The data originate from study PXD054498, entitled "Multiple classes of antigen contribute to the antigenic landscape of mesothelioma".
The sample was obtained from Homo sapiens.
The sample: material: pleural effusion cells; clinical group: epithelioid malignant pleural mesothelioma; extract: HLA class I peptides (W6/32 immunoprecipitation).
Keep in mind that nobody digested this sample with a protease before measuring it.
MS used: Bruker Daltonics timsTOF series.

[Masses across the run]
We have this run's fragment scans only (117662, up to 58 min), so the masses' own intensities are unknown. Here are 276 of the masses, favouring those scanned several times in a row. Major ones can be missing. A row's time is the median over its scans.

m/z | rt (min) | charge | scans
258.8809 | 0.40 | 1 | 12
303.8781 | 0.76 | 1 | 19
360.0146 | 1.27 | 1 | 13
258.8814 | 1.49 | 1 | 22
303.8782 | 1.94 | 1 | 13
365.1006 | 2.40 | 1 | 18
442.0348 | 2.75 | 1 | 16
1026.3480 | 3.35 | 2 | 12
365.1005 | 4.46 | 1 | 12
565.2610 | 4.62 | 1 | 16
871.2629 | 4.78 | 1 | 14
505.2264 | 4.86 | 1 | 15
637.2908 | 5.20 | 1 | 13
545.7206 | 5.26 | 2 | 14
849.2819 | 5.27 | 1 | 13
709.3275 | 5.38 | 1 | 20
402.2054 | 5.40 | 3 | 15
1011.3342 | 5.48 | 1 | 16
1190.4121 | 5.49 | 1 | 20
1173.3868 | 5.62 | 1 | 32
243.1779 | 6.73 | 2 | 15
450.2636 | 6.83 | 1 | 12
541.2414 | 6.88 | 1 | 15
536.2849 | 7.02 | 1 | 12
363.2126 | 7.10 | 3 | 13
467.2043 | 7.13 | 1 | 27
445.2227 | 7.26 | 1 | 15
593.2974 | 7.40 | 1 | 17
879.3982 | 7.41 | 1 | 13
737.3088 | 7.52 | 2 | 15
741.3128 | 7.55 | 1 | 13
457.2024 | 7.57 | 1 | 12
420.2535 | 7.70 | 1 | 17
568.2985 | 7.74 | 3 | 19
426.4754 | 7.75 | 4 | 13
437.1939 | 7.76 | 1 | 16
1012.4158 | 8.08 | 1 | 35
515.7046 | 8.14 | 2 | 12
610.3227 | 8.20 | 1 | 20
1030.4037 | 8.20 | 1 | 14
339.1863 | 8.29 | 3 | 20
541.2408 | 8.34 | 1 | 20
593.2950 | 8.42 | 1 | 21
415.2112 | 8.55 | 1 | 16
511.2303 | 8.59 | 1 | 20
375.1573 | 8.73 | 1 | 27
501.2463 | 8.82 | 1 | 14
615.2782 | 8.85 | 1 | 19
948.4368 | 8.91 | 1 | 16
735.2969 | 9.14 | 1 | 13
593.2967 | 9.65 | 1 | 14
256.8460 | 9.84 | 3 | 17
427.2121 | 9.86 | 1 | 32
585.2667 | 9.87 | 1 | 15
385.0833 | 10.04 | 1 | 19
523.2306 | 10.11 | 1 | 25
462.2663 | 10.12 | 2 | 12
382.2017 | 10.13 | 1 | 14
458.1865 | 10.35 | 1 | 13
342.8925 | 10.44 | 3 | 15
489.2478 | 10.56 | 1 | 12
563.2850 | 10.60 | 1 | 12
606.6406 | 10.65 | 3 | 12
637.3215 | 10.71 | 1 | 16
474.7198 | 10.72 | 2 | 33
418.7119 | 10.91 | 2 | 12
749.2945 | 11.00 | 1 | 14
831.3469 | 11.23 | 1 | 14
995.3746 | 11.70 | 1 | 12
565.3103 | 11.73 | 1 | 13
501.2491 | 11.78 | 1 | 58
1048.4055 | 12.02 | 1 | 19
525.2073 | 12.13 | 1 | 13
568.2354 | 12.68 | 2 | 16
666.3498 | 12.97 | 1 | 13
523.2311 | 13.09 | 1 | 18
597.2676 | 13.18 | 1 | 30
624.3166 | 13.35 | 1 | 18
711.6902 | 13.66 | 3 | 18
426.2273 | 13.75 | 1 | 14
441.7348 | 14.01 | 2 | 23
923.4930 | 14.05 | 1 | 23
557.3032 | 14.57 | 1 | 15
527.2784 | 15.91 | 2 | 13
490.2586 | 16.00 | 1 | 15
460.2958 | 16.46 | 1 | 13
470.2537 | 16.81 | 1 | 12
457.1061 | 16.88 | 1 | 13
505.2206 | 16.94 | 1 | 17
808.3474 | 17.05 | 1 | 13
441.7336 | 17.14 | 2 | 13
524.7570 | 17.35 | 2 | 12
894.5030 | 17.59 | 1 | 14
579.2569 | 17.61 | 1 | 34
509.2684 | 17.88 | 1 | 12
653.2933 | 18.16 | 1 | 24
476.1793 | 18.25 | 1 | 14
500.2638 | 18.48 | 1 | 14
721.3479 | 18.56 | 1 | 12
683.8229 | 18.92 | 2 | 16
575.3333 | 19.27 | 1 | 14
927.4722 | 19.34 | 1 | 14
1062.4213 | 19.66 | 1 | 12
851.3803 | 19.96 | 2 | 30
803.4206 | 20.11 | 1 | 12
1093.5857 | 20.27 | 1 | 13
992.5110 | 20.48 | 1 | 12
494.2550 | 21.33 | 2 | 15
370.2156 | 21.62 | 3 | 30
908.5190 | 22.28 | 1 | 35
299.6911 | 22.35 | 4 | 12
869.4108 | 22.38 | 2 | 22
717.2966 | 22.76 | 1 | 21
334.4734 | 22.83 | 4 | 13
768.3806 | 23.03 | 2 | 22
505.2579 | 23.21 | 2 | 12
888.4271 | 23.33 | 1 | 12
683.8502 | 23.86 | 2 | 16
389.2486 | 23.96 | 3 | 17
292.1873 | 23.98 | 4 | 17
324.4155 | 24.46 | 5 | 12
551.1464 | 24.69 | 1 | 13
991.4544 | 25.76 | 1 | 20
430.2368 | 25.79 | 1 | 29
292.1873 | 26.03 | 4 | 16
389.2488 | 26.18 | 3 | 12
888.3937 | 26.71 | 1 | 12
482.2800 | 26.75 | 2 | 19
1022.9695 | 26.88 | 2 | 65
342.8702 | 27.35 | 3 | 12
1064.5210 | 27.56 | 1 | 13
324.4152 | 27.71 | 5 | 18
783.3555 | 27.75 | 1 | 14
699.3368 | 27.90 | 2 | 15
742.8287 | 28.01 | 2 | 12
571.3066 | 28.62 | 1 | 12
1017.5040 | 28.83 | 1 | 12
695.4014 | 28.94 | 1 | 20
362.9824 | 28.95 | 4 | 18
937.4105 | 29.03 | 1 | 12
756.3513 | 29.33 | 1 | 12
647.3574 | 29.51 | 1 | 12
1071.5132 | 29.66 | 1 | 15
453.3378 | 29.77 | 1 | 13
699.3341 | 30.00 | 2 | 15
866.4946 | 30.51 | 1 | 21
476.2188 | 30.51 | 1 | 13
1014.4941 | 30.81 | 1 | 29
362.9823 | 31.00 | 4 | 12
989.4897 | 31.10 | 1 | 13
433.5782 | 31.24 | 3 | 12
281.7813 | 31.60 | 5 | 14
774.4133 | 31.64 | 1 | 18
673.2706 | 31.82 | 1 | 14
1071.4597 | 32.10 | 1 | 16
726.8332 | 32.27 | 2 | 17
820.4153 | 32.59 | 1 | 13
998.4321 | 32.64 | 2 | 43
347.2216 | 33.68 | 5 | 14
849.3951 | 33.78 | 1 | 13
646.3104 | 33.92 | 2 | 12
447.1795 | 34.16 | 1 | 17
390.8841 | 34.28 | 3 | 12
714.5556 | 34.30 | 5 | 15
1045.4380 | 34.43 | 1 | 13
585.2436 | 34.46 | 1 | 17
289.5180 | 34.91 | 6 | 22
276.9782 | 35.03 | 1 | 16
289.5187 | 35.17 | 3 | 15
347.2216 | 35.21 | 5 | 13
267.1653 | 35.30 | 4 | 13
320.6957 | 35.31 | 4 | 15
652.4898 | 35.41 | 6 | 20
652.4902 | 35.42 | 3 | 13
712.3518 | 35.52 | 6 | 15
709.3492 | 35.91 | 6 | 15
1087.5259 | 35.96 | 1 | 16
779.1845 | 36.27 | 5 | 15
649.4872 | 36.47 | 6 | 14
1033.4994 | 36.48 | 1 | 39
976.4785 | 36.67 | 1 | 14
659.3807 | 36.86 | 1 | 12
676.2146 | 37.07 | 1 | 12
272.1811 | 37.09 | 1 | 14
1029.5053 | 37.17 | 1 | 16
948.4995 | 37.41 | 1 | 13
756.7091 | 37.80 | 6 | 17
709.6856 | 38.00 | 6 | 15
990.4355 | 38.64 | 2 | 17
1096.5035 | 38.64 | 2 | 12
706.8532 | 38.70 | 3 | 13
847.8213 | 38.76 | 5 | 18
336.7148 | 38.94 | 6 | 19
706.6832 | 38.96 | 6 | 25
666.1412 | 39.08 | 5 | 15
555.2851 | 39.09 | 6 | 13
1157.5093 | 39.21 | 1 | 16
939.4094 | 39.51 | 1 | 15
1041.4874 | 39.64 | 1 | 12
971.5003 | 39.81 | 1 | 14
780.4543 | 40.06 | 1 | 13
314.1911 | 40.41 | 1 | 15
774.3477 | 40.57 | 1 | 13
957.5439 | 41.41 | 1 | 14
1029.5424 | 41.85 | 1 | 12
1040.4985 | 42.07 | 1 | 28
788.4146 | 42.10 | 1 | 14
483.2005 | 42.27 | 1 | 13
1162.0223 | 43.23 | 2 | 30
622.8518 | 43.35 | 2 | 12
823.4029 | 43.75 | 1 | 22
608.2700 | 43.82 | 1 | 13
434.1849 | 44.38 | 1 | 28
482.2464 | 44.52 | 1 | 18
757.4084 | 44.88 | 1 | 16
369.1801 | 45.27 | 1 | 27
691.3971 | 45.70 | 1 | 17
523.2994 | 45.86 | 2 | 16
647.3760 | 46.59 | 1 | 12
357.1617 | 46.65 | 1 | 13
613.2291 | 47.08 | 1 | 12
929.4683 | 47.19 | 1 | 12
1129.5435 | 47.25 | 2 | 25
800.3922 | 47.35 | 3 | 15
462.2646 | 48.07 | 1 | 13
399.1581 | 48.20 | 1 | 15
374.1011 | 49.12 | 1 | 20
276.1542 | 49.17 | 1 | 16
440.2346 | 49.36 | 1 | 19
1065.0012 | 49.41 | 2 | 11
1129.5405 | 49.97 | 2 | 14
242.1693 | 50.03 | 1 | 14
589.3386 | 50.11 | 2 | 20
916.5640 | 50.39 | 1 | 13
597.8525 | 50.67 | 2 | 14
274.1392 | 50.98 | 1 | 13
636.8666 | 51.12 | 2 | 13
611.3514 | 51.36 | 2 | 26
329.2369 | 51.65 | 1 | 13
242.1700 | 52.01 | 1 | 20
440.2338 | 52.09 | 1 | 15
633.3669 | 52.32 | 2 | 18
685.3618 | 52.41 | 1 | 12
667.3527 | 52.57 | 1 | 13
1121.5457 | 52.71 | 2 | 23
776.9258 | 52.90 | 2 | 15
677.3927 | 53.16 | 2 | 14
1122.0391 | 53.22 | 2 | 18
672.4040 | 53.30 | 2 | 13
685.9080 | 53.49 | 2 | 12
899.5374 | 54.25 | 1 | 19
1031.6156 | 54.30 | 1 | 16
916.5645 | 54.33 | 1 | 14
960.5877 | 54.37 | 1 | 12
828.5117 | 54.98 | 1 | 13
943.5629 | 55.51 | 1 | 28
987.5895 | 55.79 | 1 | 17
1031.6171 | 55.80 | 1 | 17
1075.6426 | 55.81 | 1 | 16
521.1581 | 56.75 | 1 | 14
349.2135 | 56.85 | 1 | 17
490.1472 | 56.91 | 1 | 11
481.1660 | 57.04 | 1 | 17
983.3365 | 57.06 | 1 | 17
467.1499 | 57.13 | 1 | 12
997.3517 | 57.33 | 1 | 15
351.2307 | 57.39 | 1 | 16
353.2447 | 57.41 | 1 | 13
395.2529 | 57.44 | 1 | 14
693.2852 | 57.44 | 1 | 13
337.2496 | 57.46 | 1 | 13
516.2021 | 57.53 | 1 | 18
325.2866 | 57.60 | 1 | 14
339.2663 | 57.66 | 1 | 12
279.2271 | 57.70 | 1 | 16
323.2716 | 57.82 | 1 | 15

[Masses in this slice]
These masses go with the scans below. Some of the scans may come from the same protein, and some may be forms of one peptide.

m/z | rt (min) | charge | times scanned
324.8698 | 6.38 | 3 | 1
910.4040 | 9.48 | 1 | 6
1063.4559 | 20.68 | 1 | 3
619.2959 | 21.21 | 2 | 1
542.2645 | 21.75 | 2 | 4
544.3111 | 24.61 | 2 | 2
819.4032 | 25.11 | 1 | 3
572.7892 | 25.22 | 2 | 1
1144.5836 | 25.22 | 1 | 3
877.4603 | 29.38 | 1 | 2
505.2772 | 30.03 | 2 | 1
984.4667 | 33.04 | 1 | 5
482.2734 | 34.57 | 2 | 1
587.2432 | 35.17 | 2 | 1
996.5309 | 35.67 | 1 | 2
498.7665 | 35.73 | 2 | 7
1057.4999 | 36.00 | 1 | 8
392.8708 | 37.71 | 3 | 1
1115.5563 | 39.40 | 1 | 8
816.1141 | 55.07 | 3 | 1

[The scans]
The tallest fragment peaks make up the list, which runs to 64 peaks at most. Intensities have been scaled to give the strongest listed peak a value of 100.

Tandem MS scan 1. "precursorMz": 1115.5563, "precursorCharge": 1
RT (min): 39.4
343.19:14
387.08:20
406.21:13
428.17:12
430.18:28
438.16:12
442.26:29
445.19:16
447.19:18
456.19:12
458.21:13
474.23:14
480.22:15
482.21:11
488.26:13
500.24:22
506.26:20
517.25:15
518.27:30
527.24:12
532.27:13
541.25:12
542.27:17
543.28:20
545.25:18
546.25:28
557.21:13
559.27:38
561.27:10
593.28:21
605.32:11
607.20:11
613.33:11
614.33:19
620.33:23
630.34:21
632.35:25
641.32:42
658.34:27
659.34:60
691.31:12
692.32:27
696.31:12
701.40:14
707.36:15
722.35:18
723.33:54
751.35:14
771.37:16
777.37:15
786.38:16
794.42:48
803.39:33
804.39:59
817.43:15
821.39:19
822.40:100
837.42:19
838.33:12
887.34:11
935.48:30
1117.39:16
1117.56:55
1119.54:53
Proposed sequence: VTDTGALYLY [90%]
Fragment ions: 456.19 is b5-H2O; 458.21 is y3; 517.25 is a6; 527.24 is b6-H2O; 545.25 is b6; 630.34 is a7; 658.34 is b7; 803.39 is b8-H2O; 821.39 is b8

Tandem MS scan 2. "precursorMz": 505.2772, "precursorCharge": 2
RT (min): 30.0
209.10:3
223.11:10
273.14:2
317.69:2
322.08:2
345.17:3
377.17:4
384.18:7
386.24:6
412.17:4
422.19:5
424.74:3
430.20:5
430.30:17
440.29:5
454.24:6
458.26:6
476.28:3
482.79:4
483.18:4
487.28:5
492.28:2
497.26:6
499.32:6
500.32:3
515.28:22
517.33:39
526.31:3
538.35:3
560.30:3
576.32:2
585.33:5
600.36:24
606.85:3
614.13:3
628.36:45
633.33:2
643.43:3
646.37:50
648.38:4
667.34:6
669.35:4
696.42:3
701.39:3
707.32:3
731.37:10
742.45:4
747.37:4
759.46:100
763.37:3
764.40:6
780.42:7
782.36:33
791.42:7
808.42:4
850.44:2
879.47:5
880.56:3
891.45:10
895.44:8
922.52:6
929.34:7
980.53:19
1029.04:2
Proposed sequence: SYLESKGLL [90%]; alternatively SYLESLLGK [5%]
Another sequence also explains some of the peaks.
Fragment ions (top candidate): 223.11 is a2; 345.17 is int. ESK; 386.24 is int. SKGL; 430.30 is y4; 458.26 is int. LESK; 499.32 is y5-H2O; 500.32 is y5-H2O isotope; 517.33 is y5; 628.36 is y6-H2O; 646.37 is y6; 747.37 is b7-H2O; 759.46 is y7; 922.52 is y8

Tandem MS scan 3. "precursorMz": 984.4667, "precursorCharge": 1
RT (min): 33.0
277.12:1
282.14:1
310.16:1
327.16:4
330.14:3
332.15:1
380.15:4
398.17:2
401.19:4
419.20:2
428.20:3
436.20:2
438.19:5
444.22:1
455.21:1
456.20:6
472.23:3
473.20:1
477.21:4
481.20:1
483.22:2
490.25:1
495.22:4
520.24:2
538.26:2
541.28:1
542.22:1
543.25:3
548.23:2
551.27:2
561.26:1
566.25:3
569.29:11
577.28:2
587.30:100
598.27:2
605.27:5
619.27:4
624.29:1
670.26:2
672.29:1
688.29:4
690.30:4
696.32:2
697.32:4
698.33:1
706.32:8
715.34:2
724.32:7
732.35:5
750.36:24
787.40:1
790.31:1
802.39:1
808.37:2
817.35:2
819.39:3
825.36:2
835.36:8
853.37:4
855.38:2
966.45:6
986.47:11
Proposed sequence: FSYPAGTEL [99%]
Fragment ions: 327.16 is int. PAGT; 332.15 is int. YPA; 398.17 is b3; 456.20 is int. PAGTE; 472.23 is y5-H2O; 477.21 is b4-H2O; 490.25 is y5; 495.22 is b4; 538.26 is a5; 566.25 is b5; 569.29 is y6-H2O; 587.30 is y6; 605.27 is b6-H2O; 696.32 is a7; 706.32 is b7-H2O; 724.32 is b7; 732.35 is y7-H2O; 750.36 is y7; 819.39 is y8-H2O; 825.36 is a8; 835.36 is b8-H2O; 853.37 is b8; 966.45 is p-H2O

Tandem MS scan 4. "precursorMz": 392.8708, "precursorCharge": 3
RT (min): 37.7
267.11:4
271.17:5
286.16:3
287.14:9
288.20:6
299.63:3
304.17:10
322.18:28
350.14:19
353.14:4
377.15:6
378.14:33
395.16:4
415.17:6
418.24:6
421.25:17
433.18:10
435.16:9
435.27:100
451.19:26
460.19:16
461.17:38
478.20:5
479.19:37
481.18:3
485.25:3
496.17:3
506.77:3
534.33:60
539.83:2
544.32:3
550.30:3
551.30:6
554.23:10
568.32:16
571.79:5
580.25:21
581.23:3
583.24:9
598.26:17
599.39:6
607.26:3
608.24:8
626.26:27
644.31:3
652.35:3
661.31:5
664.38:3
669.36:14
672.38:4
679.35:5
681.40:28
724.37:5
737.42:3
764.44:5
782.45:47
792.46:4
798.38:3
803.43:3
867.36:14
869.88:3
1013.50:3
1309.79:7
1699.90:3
Proposed sequence: QEHTFVFRL [99%]
Fragment ions: 267.11 is int. EH; 271.17 is y2-NH3; 288.20 is y2; 304.17 is int. FR; 377.15 is b3-H2O; 378.14 is b3-NH3; 395.16 is b3; 418.24 is y3-NH3; 435.27 is y3; 478.20 is b4-H2O; 479.19 is b4-NH3; 485.25 is int. HTFV; 534.33 is y4; 626.26 is b5-NH3; 664.38 is y5-NH3; 681.40 is y5; 764.44 is y6-H2O; 782.45 is y6

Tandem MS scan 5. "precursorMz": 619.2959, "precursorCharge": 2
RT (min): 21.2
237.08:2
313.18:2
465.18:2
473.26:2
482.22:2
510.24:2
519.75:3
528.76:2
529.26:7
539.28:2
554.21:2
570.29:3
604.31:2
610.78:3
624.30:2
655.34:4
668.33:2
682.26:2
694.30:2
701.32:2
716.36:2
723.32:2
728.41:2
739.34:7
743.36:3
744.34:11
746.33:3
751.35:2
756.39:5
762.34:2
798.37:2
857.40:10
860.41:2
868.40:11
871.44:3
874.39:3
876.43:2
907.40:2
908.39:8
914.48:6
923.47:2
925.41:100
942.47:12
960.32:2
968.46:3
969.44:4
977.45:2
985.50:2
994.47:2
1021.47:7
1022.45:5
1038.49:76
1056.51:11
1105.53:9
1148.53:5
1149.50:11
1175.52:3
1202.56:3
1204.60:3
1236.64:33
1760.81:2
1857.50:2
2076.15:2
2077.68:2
Proposed sequence: AQIGERTWNY [99%]
Fragment ions: 313.18 is b3; 465.18 is y3-NH3; 482.22 is b5-NH3; 519.75 is y8 2+; 528.76 is b9 2+; 610.78 is p-NH3 2+; 655.34 is b6; 728.41 is a7; 739.34 is y5; 756.39 is b7; 868.40 is y6; 907.40 is y7-H2O; 908.39 is y7-NH3; 914.48 is a8; 925.41 is y7; 942.47 is b8; 1021.47 is y8-NH3; 1038.49 is y8; 1056.51 is b9; 1148.53 is y9-H2O; 1149.50 is y9-NH3

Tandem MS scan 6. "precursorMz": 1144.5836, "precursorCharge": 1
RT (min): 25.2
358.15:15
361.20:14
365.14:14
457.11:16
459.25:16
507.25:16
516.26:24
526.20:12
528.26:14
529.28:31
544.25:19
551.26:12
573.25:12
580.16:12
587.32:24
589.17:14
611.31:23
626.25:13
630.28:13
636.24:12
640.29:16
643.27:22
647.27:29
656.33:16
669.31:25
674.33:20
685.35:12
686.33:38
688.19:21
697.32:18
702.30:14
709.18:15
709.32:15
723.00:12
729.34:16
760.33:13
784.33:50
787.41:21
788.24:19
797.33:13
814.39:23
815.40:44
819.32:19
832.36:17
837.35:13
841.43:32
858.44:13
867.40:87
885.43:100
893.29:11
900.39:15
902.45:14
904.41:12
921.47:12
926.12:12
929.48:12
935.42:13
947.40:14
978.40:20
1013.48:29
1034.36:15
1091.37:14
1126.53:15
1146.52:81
Proposed sequence: IEDLSQQAQL [99%]
Fragment ions: 358.15 is b3; 459.25 is y4; 587.32 is y5; 656.33 is y6-H2O; 669.31 is b6-NH3; 674.33 is y6; 686.33 is b6; 787.41 is y7; 814.39 is b7; 867.40 is b8-H2O; 885.43 is b8; 902.45 is y8; 1013.48 is b9

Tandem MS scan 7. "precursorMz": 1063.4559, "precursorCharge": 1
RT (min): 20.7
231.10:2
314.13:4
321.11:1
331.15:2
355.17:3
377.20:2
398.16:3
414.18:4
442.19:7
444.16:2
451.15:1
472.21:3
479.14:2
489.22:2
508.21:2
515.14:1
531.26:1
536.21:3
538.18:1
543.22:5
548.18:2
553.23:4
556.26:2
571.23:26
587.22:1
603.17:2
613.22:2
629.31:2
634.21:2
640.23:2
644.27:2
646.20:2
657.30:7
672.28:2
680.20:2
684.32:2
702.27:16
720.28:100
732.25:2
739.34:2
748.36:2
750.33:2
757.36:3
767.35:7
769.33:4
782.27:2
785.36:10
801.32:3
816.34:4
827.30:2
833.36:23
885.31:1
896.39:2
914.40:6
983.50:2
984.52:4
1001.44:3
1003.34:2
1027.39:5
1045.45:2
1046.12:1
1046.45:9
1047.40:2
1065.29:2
Proposed sequence: TEIPDTQEM [99%]
Fragment ions: 231.10 is b2; 314.13 is int. PDT; 442.19 is int. PDTQ; 508.21 is y4; 556.26 is b5; 571.23 is int. PDTQE; 629.31 is a6; 657.30 is b6; 702.27 is y6-H2O; 720.28 is y6; 757.36 is a7; 767.35 is b7-H2O; 785.36 is b7; 816.34 is y7-NH3; 833.36 is y7; 896.39 is b8-H2O; 914.40 is b8; 1045.45 is p-H2O; 1046.45 is p-NH3

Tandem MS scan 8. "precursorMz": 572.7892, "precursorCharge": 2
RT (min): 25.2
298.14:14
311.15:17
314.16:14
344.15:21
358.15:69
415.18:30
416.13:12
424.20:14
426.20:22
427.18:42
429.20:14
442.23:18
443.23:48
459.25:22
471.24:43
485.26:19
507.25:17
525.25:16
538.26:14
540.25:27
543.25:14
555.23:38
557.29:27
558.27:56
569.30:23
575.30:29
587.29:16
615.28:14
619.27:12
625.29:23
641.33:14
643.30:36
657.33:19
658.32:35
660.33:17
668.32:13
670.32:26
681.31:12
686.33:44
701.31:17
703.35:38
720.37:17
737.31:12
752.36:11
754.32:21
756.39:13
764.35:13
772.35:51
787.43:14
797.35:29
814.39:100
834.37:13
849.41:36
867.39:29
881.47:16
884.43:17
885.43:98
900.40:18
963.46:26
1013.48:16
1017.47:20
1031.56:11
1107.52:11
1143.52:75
The same neutral mass as scan 6, in a different charge state and at about the same time. Shared peaks include scan 6's b3, b6, b7, b8, b9 and y4.
Proposed sequence: IEDLSQQAQL [99%]
Fragment ions: 314.16 is y3-NH3; 344.15 is int. SQQ; 358.15 is b3; 415.18 is int. SQQA; 442.23 is y4-NH3; 459.25 is y4; 471.24 is b4; 558.27 is b5; 668.32 is b6-H2O; 686.33 is b6; 787.43 is y7; 797.35 is b7-NH3; 814.39 is b7; 884.43 is y8-H2O; 885.43 is b8; 1013.48 is b9

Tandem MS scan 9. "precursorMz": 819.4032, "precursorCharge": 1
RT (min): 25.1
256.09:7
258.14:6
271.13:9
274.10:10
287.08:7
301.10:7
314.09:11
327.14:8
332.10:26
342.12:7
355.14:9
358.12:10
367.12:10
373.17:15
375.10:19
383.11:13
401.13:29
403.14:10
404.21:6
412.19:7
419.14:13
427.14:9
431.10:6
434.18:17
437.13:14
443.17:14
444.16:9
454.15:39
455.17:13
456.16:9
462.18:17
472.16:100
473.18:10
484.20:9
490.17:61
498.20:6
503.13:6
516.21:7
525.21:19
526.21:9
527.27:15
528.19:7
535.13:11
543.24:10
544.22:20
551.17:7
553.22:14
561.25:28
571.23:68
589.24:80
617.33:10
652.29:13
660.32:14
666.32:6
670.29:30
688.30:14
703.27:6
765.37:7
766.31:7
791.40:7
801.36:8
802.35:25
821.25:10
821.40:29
Proposed sequence: SEDSAVVL [95%]
Fragment ions: 256.09 is int. DSA-H2O; 258.14 is int. SAV; 274.10 is int. DSA; 332.10 is b3; 373.17 is int. DSAV; 401.13 is b4-H2O; 403.14 is int. EDSA; 419.14 is b4; 462.18 is a5; 472.16 is b5-H2O; 490.17 is b5; 561.25 is a6; 571.23 is b6-H2O; 589.24 is b6; 660.32 is a7; 670.29 is b7-H2O; 688.30 is b7; 801.36 is p-H2O; 802.35 is p-NH3

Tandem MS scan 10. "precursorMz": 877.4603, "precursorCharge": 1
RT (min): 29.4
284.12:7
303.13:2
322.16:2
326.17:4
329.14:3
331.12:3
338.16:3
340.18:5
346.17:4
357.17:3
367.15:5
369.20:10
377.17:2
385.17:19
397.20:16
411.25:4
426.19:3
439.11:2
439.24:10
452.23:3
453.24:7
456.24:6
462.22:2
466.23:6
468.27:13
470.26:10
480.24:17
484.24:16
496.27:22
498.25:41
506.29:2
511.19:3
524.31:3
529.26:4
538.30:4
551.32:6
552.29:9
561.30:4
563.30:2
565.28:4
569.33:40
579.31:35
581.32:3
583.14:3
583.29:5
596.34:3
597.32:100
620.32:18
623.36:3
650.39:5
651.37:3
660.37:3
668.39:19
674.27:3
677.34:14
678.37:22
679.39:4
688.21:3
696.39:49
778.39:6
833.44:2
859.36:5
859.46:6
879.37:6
Proposed sequence: VTGPEIVY [95%]
Fragment ions: 284.12 is int. GPE; 340.18 is int. PEI; 385.17 is int. TGPE; 397.20 is int. GPEI; 456.24 is a5; 466.23 is b5-H2O; 484.24 is b5; 569.33 is a6; 579.31 is b6-H2O; 597.32 is b6; 620.32 is y5; 668.39 is a7; 677.34 is y6; 678.37 is b7-H2O; 696.39 is b7; 778.39 is y7; 859.46 is p-H2O

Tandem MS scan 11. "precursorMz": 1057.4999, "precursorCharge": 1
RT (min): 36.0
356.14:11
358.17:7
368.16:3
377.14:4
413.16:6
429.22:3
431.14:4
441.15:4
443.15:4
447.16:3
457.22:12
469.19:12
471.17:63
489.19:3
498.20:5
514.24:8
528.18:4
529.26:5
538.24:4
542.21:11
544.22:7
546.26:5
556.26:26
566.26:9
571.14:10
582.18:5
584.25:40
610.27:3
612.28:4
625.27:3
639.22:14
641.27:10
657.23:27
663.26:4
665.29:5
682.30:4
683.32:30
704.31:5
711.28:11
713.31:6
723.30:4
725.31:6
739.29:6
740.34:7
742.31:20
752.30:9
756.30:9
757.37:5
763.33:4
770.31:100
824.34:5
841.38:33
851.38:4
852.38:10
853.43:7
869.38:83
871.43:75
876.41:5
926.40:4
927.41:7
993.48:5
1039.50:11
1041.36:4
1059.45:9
Proposed sequence: GEPEEDIVGL [99%]
Fragment ions: 356.14 is int. EPE; 413.16 is b4; 457.22 is int. EDIV; 471.17 is int. PEED; 542.21 is b5; 584.25 is int. PEEDI; 639.22 is b6-H2O; 657.23 is b6; 683.32 is int. PEEDIV; 742.31 is a7; 752.30 is b7-H2O; 770.31 is b7; 841.38 is a8; 851.38 is b8-H2O; 853.43 is y8-H2O; 869.38 is b8; 871.43 is y8; 926.40 is b9; 1039.50 is p-H2O

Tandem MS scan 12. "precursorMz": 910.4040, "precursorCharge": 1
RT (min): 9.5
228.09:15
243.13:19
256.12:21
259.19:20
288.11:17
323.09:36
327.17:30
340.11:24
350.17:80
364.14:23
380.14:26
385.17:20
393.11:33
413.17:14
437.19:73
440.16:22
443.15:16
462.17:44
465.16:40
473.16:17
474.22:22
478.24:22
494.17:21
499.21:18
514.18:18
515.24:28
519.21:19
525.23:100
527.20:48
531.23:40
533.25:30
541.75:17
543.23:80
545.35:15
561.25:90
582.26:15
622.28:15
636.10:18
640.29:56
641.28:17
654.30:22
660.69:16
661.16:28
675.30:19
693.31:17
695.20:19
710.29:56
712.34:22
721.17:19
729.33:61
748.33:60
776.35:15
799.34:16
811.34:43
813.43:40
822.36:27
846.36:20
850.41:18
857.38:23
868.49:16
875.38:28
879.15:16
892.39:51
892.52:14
Proposed sequence: VTEGSSPAY [99%]
Fragment ions: 256.12 is int. SPA; 350.17 is y3; 437.19 is y4; 474.22 is b5; 533.25 is a6; 543.23 is b6-H2O; 561.25 is b6; 640.29 is b7-H2O; 710.29 is y7; 729.33 is b8; 811.34 is y8; 892.39 is p-H2O

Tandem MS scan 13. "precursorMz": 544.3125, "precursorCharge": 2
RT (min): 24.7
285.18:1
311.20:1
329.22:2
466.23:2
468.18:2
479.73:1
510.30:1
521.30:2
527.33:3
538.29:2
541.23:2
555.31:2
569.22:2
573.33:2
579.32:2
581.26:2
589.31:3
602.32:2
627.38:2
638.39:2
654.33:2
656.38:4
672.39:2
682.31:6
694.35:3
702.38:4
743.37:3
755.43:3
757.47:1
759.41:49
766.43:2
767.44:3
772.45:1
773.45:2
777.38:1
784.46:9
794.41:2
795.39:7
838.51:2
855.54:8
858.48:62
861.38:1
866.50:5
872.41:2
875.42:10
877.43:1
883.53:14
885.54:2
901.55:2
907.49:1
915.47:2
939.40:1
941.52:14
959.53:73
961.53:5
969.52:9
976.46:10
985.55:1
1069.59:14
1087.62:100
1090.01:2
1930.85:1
Proposed sequence: KTVGLREVW [99%]
Fragment ions: 311.20 is b3-H2O; 329.22 is b3; 589.31 is y4; 638.39 is b6-NH3; 702.38 is y5; 759.41 is y6; 767.44 is b7-NH3; 784.46 is b7; 855.54 is a8; 858.48 is y7; 866.50 is b8-NH3; 883.53 is b8; 941.52 is y8-H2O; 959.53 is y8; 1087.62 is p

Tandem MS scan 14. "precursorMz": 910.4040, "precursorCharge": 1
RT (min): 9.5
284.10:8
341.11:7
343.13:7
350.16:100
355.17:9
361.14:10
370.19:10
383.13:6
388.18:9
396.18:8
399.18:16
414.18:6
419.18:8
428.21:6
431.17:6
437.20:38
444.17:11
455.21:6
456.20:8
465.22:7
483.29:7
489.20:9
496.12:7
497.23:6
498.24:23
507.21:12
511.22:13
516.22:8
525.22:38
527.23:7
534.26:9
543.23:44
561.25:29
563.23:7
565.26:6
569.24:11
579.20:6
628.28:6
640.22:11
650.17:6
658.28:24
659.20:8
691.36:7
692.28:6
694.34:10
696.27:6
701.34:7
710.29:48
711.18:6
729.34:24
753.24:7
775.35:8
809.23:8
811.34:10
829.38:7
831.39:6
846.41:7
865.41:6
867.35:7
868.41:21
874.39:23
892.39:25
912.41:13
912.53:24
Same precursor as scan 12 and at about the same time. Shared peaks include scan 12's b6, b8, y3, y4, y7 and y8.
Proposed sequence: VTEGSSPAY [99%]
Fragment ions: 350.16 is y3; 419.18 is y4-H2O; 437.20 is y4; 456.20 is b5-H2O; 543.23 is b6-H2O; 561.25 is b6; 563.23 is y6-H2O; 658.28 is b7; 692.28 is y7-H2O; 701.34 is a8; 710.29 is y7; 729.34 is b8; 811.34 is y8; 892.39 is p-H2O

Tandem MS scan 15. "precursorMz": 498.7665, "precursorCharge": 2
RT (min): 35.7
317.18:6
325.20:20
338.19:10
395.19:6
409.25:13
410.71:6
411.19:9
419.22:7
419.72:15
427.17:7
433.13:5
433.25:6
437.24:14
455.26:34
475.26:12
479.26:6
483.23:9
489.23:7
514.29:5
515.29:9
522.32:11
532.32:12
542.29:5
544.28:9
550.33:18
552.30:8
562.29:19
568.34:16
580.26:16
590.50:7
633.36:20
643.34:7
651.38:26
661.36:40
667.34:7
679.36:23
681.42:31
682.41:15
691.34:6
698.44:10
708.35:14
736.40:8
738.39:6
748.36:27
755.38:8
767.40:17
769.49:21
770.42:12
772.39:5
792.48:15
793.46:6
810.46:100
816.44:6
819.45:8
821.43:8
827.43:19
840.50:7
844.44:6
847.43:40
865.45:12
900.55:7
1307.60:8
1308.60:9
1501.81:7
Proposed sequence: GEELLHSVL [99%]
Fragment ions: 411.19 is b4-H2O; 437.24 is y4-H2O; 455.26 is y4; 514.29 is a5; 542.29 is b5; 550.33 is y5-H2O; 568.34 is y5; 679.36 is b6; 681.42 is y6; 748.36 is b7-H2O; 792.48 is y7-H2O; 810.46 is y7; 847.43 is b8-H2O; 865.45 is b8

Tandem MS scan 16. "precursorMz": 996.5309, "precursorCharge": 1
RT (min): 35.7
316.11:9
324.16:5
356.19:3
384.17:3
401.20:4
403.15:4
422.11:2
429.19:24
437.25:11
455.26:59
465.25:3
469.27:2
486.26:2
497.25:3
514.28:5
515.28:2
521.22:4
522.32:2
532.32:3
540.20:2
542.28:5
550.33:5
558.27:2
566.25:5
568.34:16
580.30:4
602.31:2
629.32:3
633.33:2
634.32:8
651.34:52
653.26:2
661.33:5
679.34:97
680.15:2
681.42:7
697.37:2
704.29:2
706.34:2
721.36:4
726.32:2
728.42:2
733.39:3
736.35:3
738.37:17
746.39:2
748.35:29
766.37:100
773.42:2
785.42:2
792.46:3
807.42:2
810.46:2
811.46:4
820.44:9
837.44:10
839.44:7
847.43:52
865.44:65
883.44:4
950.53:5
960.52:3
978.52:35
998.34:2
Same neutral mass as scan 15, at another charge and at about the same time. The peaks in common include scan 15's b5, b8, y4, y5, y6 and y7.
Proposed sequence: GEELLHSVL [99%]
Fragment ions: 316.11 is b3; 401.20 is a4; 429.19 is b4; 437.25 is y4-H2O; 455.26 is y4; 514.28 is a5; 515.28 is a5 isotope; 542.28 is b5; 550.33 is y5-H2O; 568.34 is y5; 651.34 is a6; 661.33 is b6-H2O; 679.34 is b6; 681.42 is y6; 738.37 is a7; 748.35 is b7-H2O; 766.37 is b7; 792.46 is y7-H2O; 810.46 is y7; 837.44 is a8; 847.43 is b8-H2O; 865.44 is b8; 978.52 is p-H2O

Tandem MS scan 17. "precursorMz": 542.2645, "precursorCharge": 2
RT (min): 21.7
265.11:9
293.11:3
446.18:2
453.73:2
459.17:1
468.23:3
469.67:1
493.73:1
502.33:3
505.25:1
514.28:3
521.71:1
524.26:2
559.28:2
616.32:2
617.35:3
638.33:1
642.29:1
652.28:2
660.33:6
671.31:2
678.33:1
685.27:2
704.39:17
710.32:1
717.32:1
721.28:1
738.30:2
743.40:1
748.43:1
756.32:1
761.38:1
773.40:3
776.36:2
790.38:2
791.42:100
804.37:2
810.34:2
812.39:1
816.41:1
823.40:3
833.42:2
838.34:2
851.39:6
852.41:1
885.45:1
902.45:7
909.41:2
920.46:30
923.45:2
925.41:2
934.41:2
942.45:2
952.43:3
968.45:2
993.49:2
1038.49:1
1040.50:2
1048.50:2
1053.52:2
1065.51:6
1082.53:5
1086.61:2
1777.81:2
Proposed sequence: YESSDRITL [99%]
Fragment ions: 265.11 is a2; 293.11 is b2; 502.33 is y4; 617.35 is y5; 704.39 is y6; 738.30 is b6; 773.40 is y7-H2O; 791.42 is y7; 851.39 is b7; 852.41 is b7 isotope; 902.45 is y8-H2O; 920.46 is y8; 934.41 is b8-H2O; 952.43 is b8

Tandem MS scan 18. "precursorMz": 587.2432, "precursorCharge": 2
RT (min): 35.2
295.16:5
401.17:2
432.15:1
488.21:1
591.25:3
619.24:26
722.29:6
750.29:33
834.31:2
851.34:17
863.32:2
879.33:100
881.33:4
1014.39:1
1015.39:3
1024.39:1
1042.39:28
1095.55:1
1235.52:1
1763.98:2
Proposed sequence: REDSMMEYL [99%]
Fragment ions: 295.16 is y2; 401.17 is b3; 488.21 is b4; 591.25 is a5; 619.24 is b5; 722.29 is a6; 750.29 is b6; 851.34 is a7; 879.33 is b7; 1014.39 is a8; 1024.39 is b8-H2O; 1042.39 is b8

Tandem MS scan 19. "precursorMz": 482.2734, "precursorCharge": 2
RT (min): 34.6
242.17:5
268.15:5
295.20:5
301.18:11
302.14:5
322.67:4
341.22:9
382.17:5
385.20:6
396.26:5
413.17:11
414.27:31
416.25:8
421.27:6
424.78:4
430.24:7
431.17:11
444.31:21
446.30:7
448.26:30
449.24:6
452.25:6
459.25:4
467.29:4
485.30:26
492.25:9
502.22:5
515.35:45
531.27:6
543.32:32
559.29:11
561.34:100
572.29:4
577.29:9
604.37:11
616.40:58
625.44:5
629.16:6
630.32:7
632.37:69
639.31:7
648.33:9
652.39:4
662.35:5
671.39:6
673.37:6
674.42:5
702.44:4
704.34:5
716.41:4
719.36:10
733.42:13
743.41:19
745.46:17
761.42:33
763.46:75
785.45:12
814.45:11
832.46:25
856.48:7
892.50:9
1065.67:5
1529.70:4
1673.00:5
Proposed sequence: AEFTAKIAL [99%]
Fragment ions: 301.18 is int. TAK; 414.27 is int. TAKI; 431.17 is b4-H2O; 444.31 is y4; 448.26 is int. FTAK; 502.22 is b5-H2O; 515.35 is y5; 616.40 is y6; 630.32 is b6-H2O; 648.33 is b6; 733.42 is a7; 743.41 is b7-H2O; 745.46 is y7-H2O; 761.42 is b7; 763.46 is y7; 814.45 is b8-H2O; 832.46 is b8; 892.50 is y8

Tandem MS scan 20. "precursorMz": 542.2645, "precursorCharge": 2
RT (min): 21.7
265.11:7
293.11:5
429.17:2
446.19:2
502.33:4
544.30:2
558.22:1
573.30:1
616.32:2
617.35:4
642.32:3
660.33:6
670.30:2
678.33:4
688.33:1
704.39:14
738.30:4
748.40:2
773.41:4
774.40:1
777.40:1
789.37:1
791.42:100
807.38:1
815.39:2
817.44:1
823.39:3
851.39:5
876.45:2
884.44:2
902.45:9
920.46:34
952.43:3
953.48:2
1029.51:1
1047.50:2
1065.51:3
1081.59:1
The same precursor as scan 17 and at about the same time. Shared peaks include that scan's b6, b7, b8, y4, y5, y6, y7 and y8.
Proposed sequence: YESSDRITL [99%]
Fragment ions: 265.11 is a2; 293.11 is b2; 446.19 is int. SSDR; 502.33 is y4; 617.35 is y5; 704.39 is y6; 738.30 is b6; 773.41 is y7-H2O; 774.40 is y7-NH3; 791.42 is y7; 823.39 is a7; 851.39 is b7; 902.45 is y8-H2O; 920.46 is y8; 952.43 is b8

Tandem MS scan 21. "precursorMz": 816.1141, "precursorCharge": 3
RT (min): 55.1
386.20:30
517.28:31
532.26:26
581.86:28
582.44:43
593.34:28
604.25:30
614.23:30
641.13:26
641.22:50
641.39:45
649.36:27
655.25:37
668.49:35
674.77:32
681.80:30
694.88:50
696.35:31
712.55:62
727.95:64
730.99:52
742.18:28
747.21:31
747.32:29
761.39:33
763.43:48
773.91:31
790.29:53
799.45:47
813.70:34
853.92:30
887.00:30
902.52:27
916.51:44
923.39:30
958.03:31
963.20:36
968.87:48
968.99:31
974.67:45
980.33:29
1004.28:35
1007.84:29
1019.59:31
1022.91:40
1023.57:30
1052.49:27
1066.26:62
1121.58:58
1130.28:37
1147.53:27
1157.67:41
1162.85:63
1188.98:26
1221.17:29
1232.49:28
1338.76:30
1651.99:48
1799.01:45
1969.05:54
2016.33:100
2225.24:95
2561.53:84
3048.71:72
Proposed sequence: no confident match

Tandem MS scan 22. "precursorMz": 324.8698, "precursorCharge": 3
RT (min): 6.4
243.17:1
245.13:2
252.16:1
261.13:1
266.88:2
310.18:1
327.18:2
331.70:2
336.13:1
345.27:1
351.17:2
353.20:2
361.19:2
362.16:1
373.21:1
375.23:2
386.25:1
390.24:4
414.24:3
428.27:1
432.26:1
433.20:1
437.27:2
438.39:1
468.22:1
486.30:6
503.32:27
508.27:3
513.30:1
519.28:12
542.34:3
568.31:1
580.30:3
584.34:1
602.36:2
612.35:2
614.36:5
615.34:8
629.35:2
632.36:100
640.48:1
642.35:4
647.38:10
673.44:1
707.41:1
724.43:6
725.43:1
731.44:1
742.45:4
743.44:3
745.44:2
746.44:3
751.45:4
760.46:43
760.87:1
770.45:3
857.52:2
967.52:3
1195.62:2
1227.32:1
Proposed sequence: VKIEKEKV [85%]
Fragment ions: 252.16 is y4 2+; 373.21 is y6 2+; 375.23 is y3; 428.27 is b7 2+; 437.27 is y7 2+; 486.30 is y4-NH3; 503.32 is y4; 614.36 is y5-H2O; 615.34 is y5-NH3; 632.36 is y5; 745.44 is y6

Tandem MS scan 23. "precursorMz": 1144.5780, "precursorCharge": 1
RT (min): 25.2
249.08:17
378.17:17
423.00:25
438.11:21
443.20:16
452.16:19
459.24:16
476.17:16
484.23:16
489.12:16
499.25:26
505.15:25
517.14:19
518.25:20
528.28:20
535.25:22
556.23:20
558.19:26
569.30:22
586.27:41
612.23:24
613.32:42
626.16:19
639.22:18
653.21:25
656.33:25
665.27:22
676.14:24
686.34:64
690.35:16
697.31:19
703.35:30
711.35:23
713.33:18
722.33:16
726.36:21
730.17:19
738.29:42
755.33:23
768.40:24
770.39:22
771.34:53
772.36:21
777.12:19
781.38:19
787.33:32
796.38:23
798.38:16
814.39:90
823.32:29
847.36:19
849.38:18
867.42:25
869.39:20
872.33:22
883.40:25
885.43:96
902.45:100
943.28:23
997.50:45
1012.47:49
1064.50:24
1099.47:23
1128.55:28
Same precursor as scan 6 and at about the same time. Shared peaks include that scan's b6, b7, b8, y4 and y8.
Proposed sequence: IEDLSQQAQL [90%]
Fragment ions: 459.24 is y4; 656.33 is y6-H2O; 686.34 is b6; 770.39 is y7-NH3; 796.38 is b7-H2O; 814.39 is b7; 867.42 is b8-H2O; 885.43 is b8; 902.45 is y8

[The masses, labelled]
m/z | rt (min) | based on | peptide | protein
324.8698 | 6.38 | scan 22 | VKIEKEKV | -
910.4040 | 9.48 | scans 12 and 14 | VTEGSSPAY | PBRM1
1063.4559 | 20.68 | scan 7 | TEIPDTQEM | CMTR1
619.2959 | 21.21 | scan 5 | AQIGERTWNY | TGM1
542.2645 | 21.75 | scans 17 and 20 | YESSDRITL | TGM1
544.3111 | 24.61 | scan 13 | KTVGLREVW | RDX
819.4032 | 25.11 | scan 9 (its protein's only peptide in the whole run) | SEDSAVVL | ADGRD1 (rests on one peptide)
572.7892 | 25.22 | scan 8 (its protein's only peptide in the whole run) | IEDLSQQAQL | NACA (rests on one peptide)
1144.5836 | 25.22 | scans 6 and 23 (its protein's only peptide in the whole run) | IEDLSQQAQL | NACA (rests on one peptide)
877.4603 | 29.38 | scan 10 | VTGPEIVY | NUP155
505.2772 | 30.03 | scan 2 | SYLESKGLL | WDR6
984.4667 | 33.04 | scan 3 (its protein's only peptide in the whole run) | FSYPAGTEL | ADGRE2 (rests on one peptide)
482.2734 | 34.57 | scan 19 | AEFTAKIAL | RDX
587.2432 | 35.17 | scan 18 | REDSMMEYL | RDX
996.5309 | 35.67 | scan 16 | GEELLHSVL | CMTR1
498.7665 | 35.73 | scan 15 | GEELLHSVL | CMTR1
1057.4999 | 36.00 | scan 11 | GEPEEDIVGL | NUP155
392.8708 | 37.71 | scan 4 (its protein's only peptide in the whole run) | QEHTFVFRL | EPB41L5 (or a close relative) (rests on one peptide)
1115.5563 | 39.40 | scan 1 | VTDTGALYLY | WDR6
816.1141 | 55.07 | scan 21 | no label | -

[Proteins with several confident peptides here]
- Scans 1 and 2: 2 peptides of tRNA (34-2'-O)-methyltransferase regulator WDR6 (WDR6, Q9NNW5). These scans cover residues 216-224 and 365-374 of its 1121 residues.
- Scans 5, 17 and 20: 2 peptides of Protein-glutamine gamma-glutamyltransferase K (TGM1, P22735). These scans cover residues 157-165 and 281-290 of its 817 residues.
- Scans 7, 15 and 16: 2 peptides of Cap-specific mRNA (nucleoside-2'-O-)-methyltransferase 1 (CMTR1, Q8N1G2). These scans cover residues 163-171 and 192-200 of its 835 residues.
- Scans 10 and 11: 2 peptides of Nuclear pore complex protein Nup155 (NUP155, O75694). These scans cover residues 652-659 and 953-962 of its 1391 residues.
- Scans 13, 18 and 19: 3 peptides of Radixin (RDX, P35241). These scans cover residues 35-43, 184-192 and 422-430 of its 583 residues.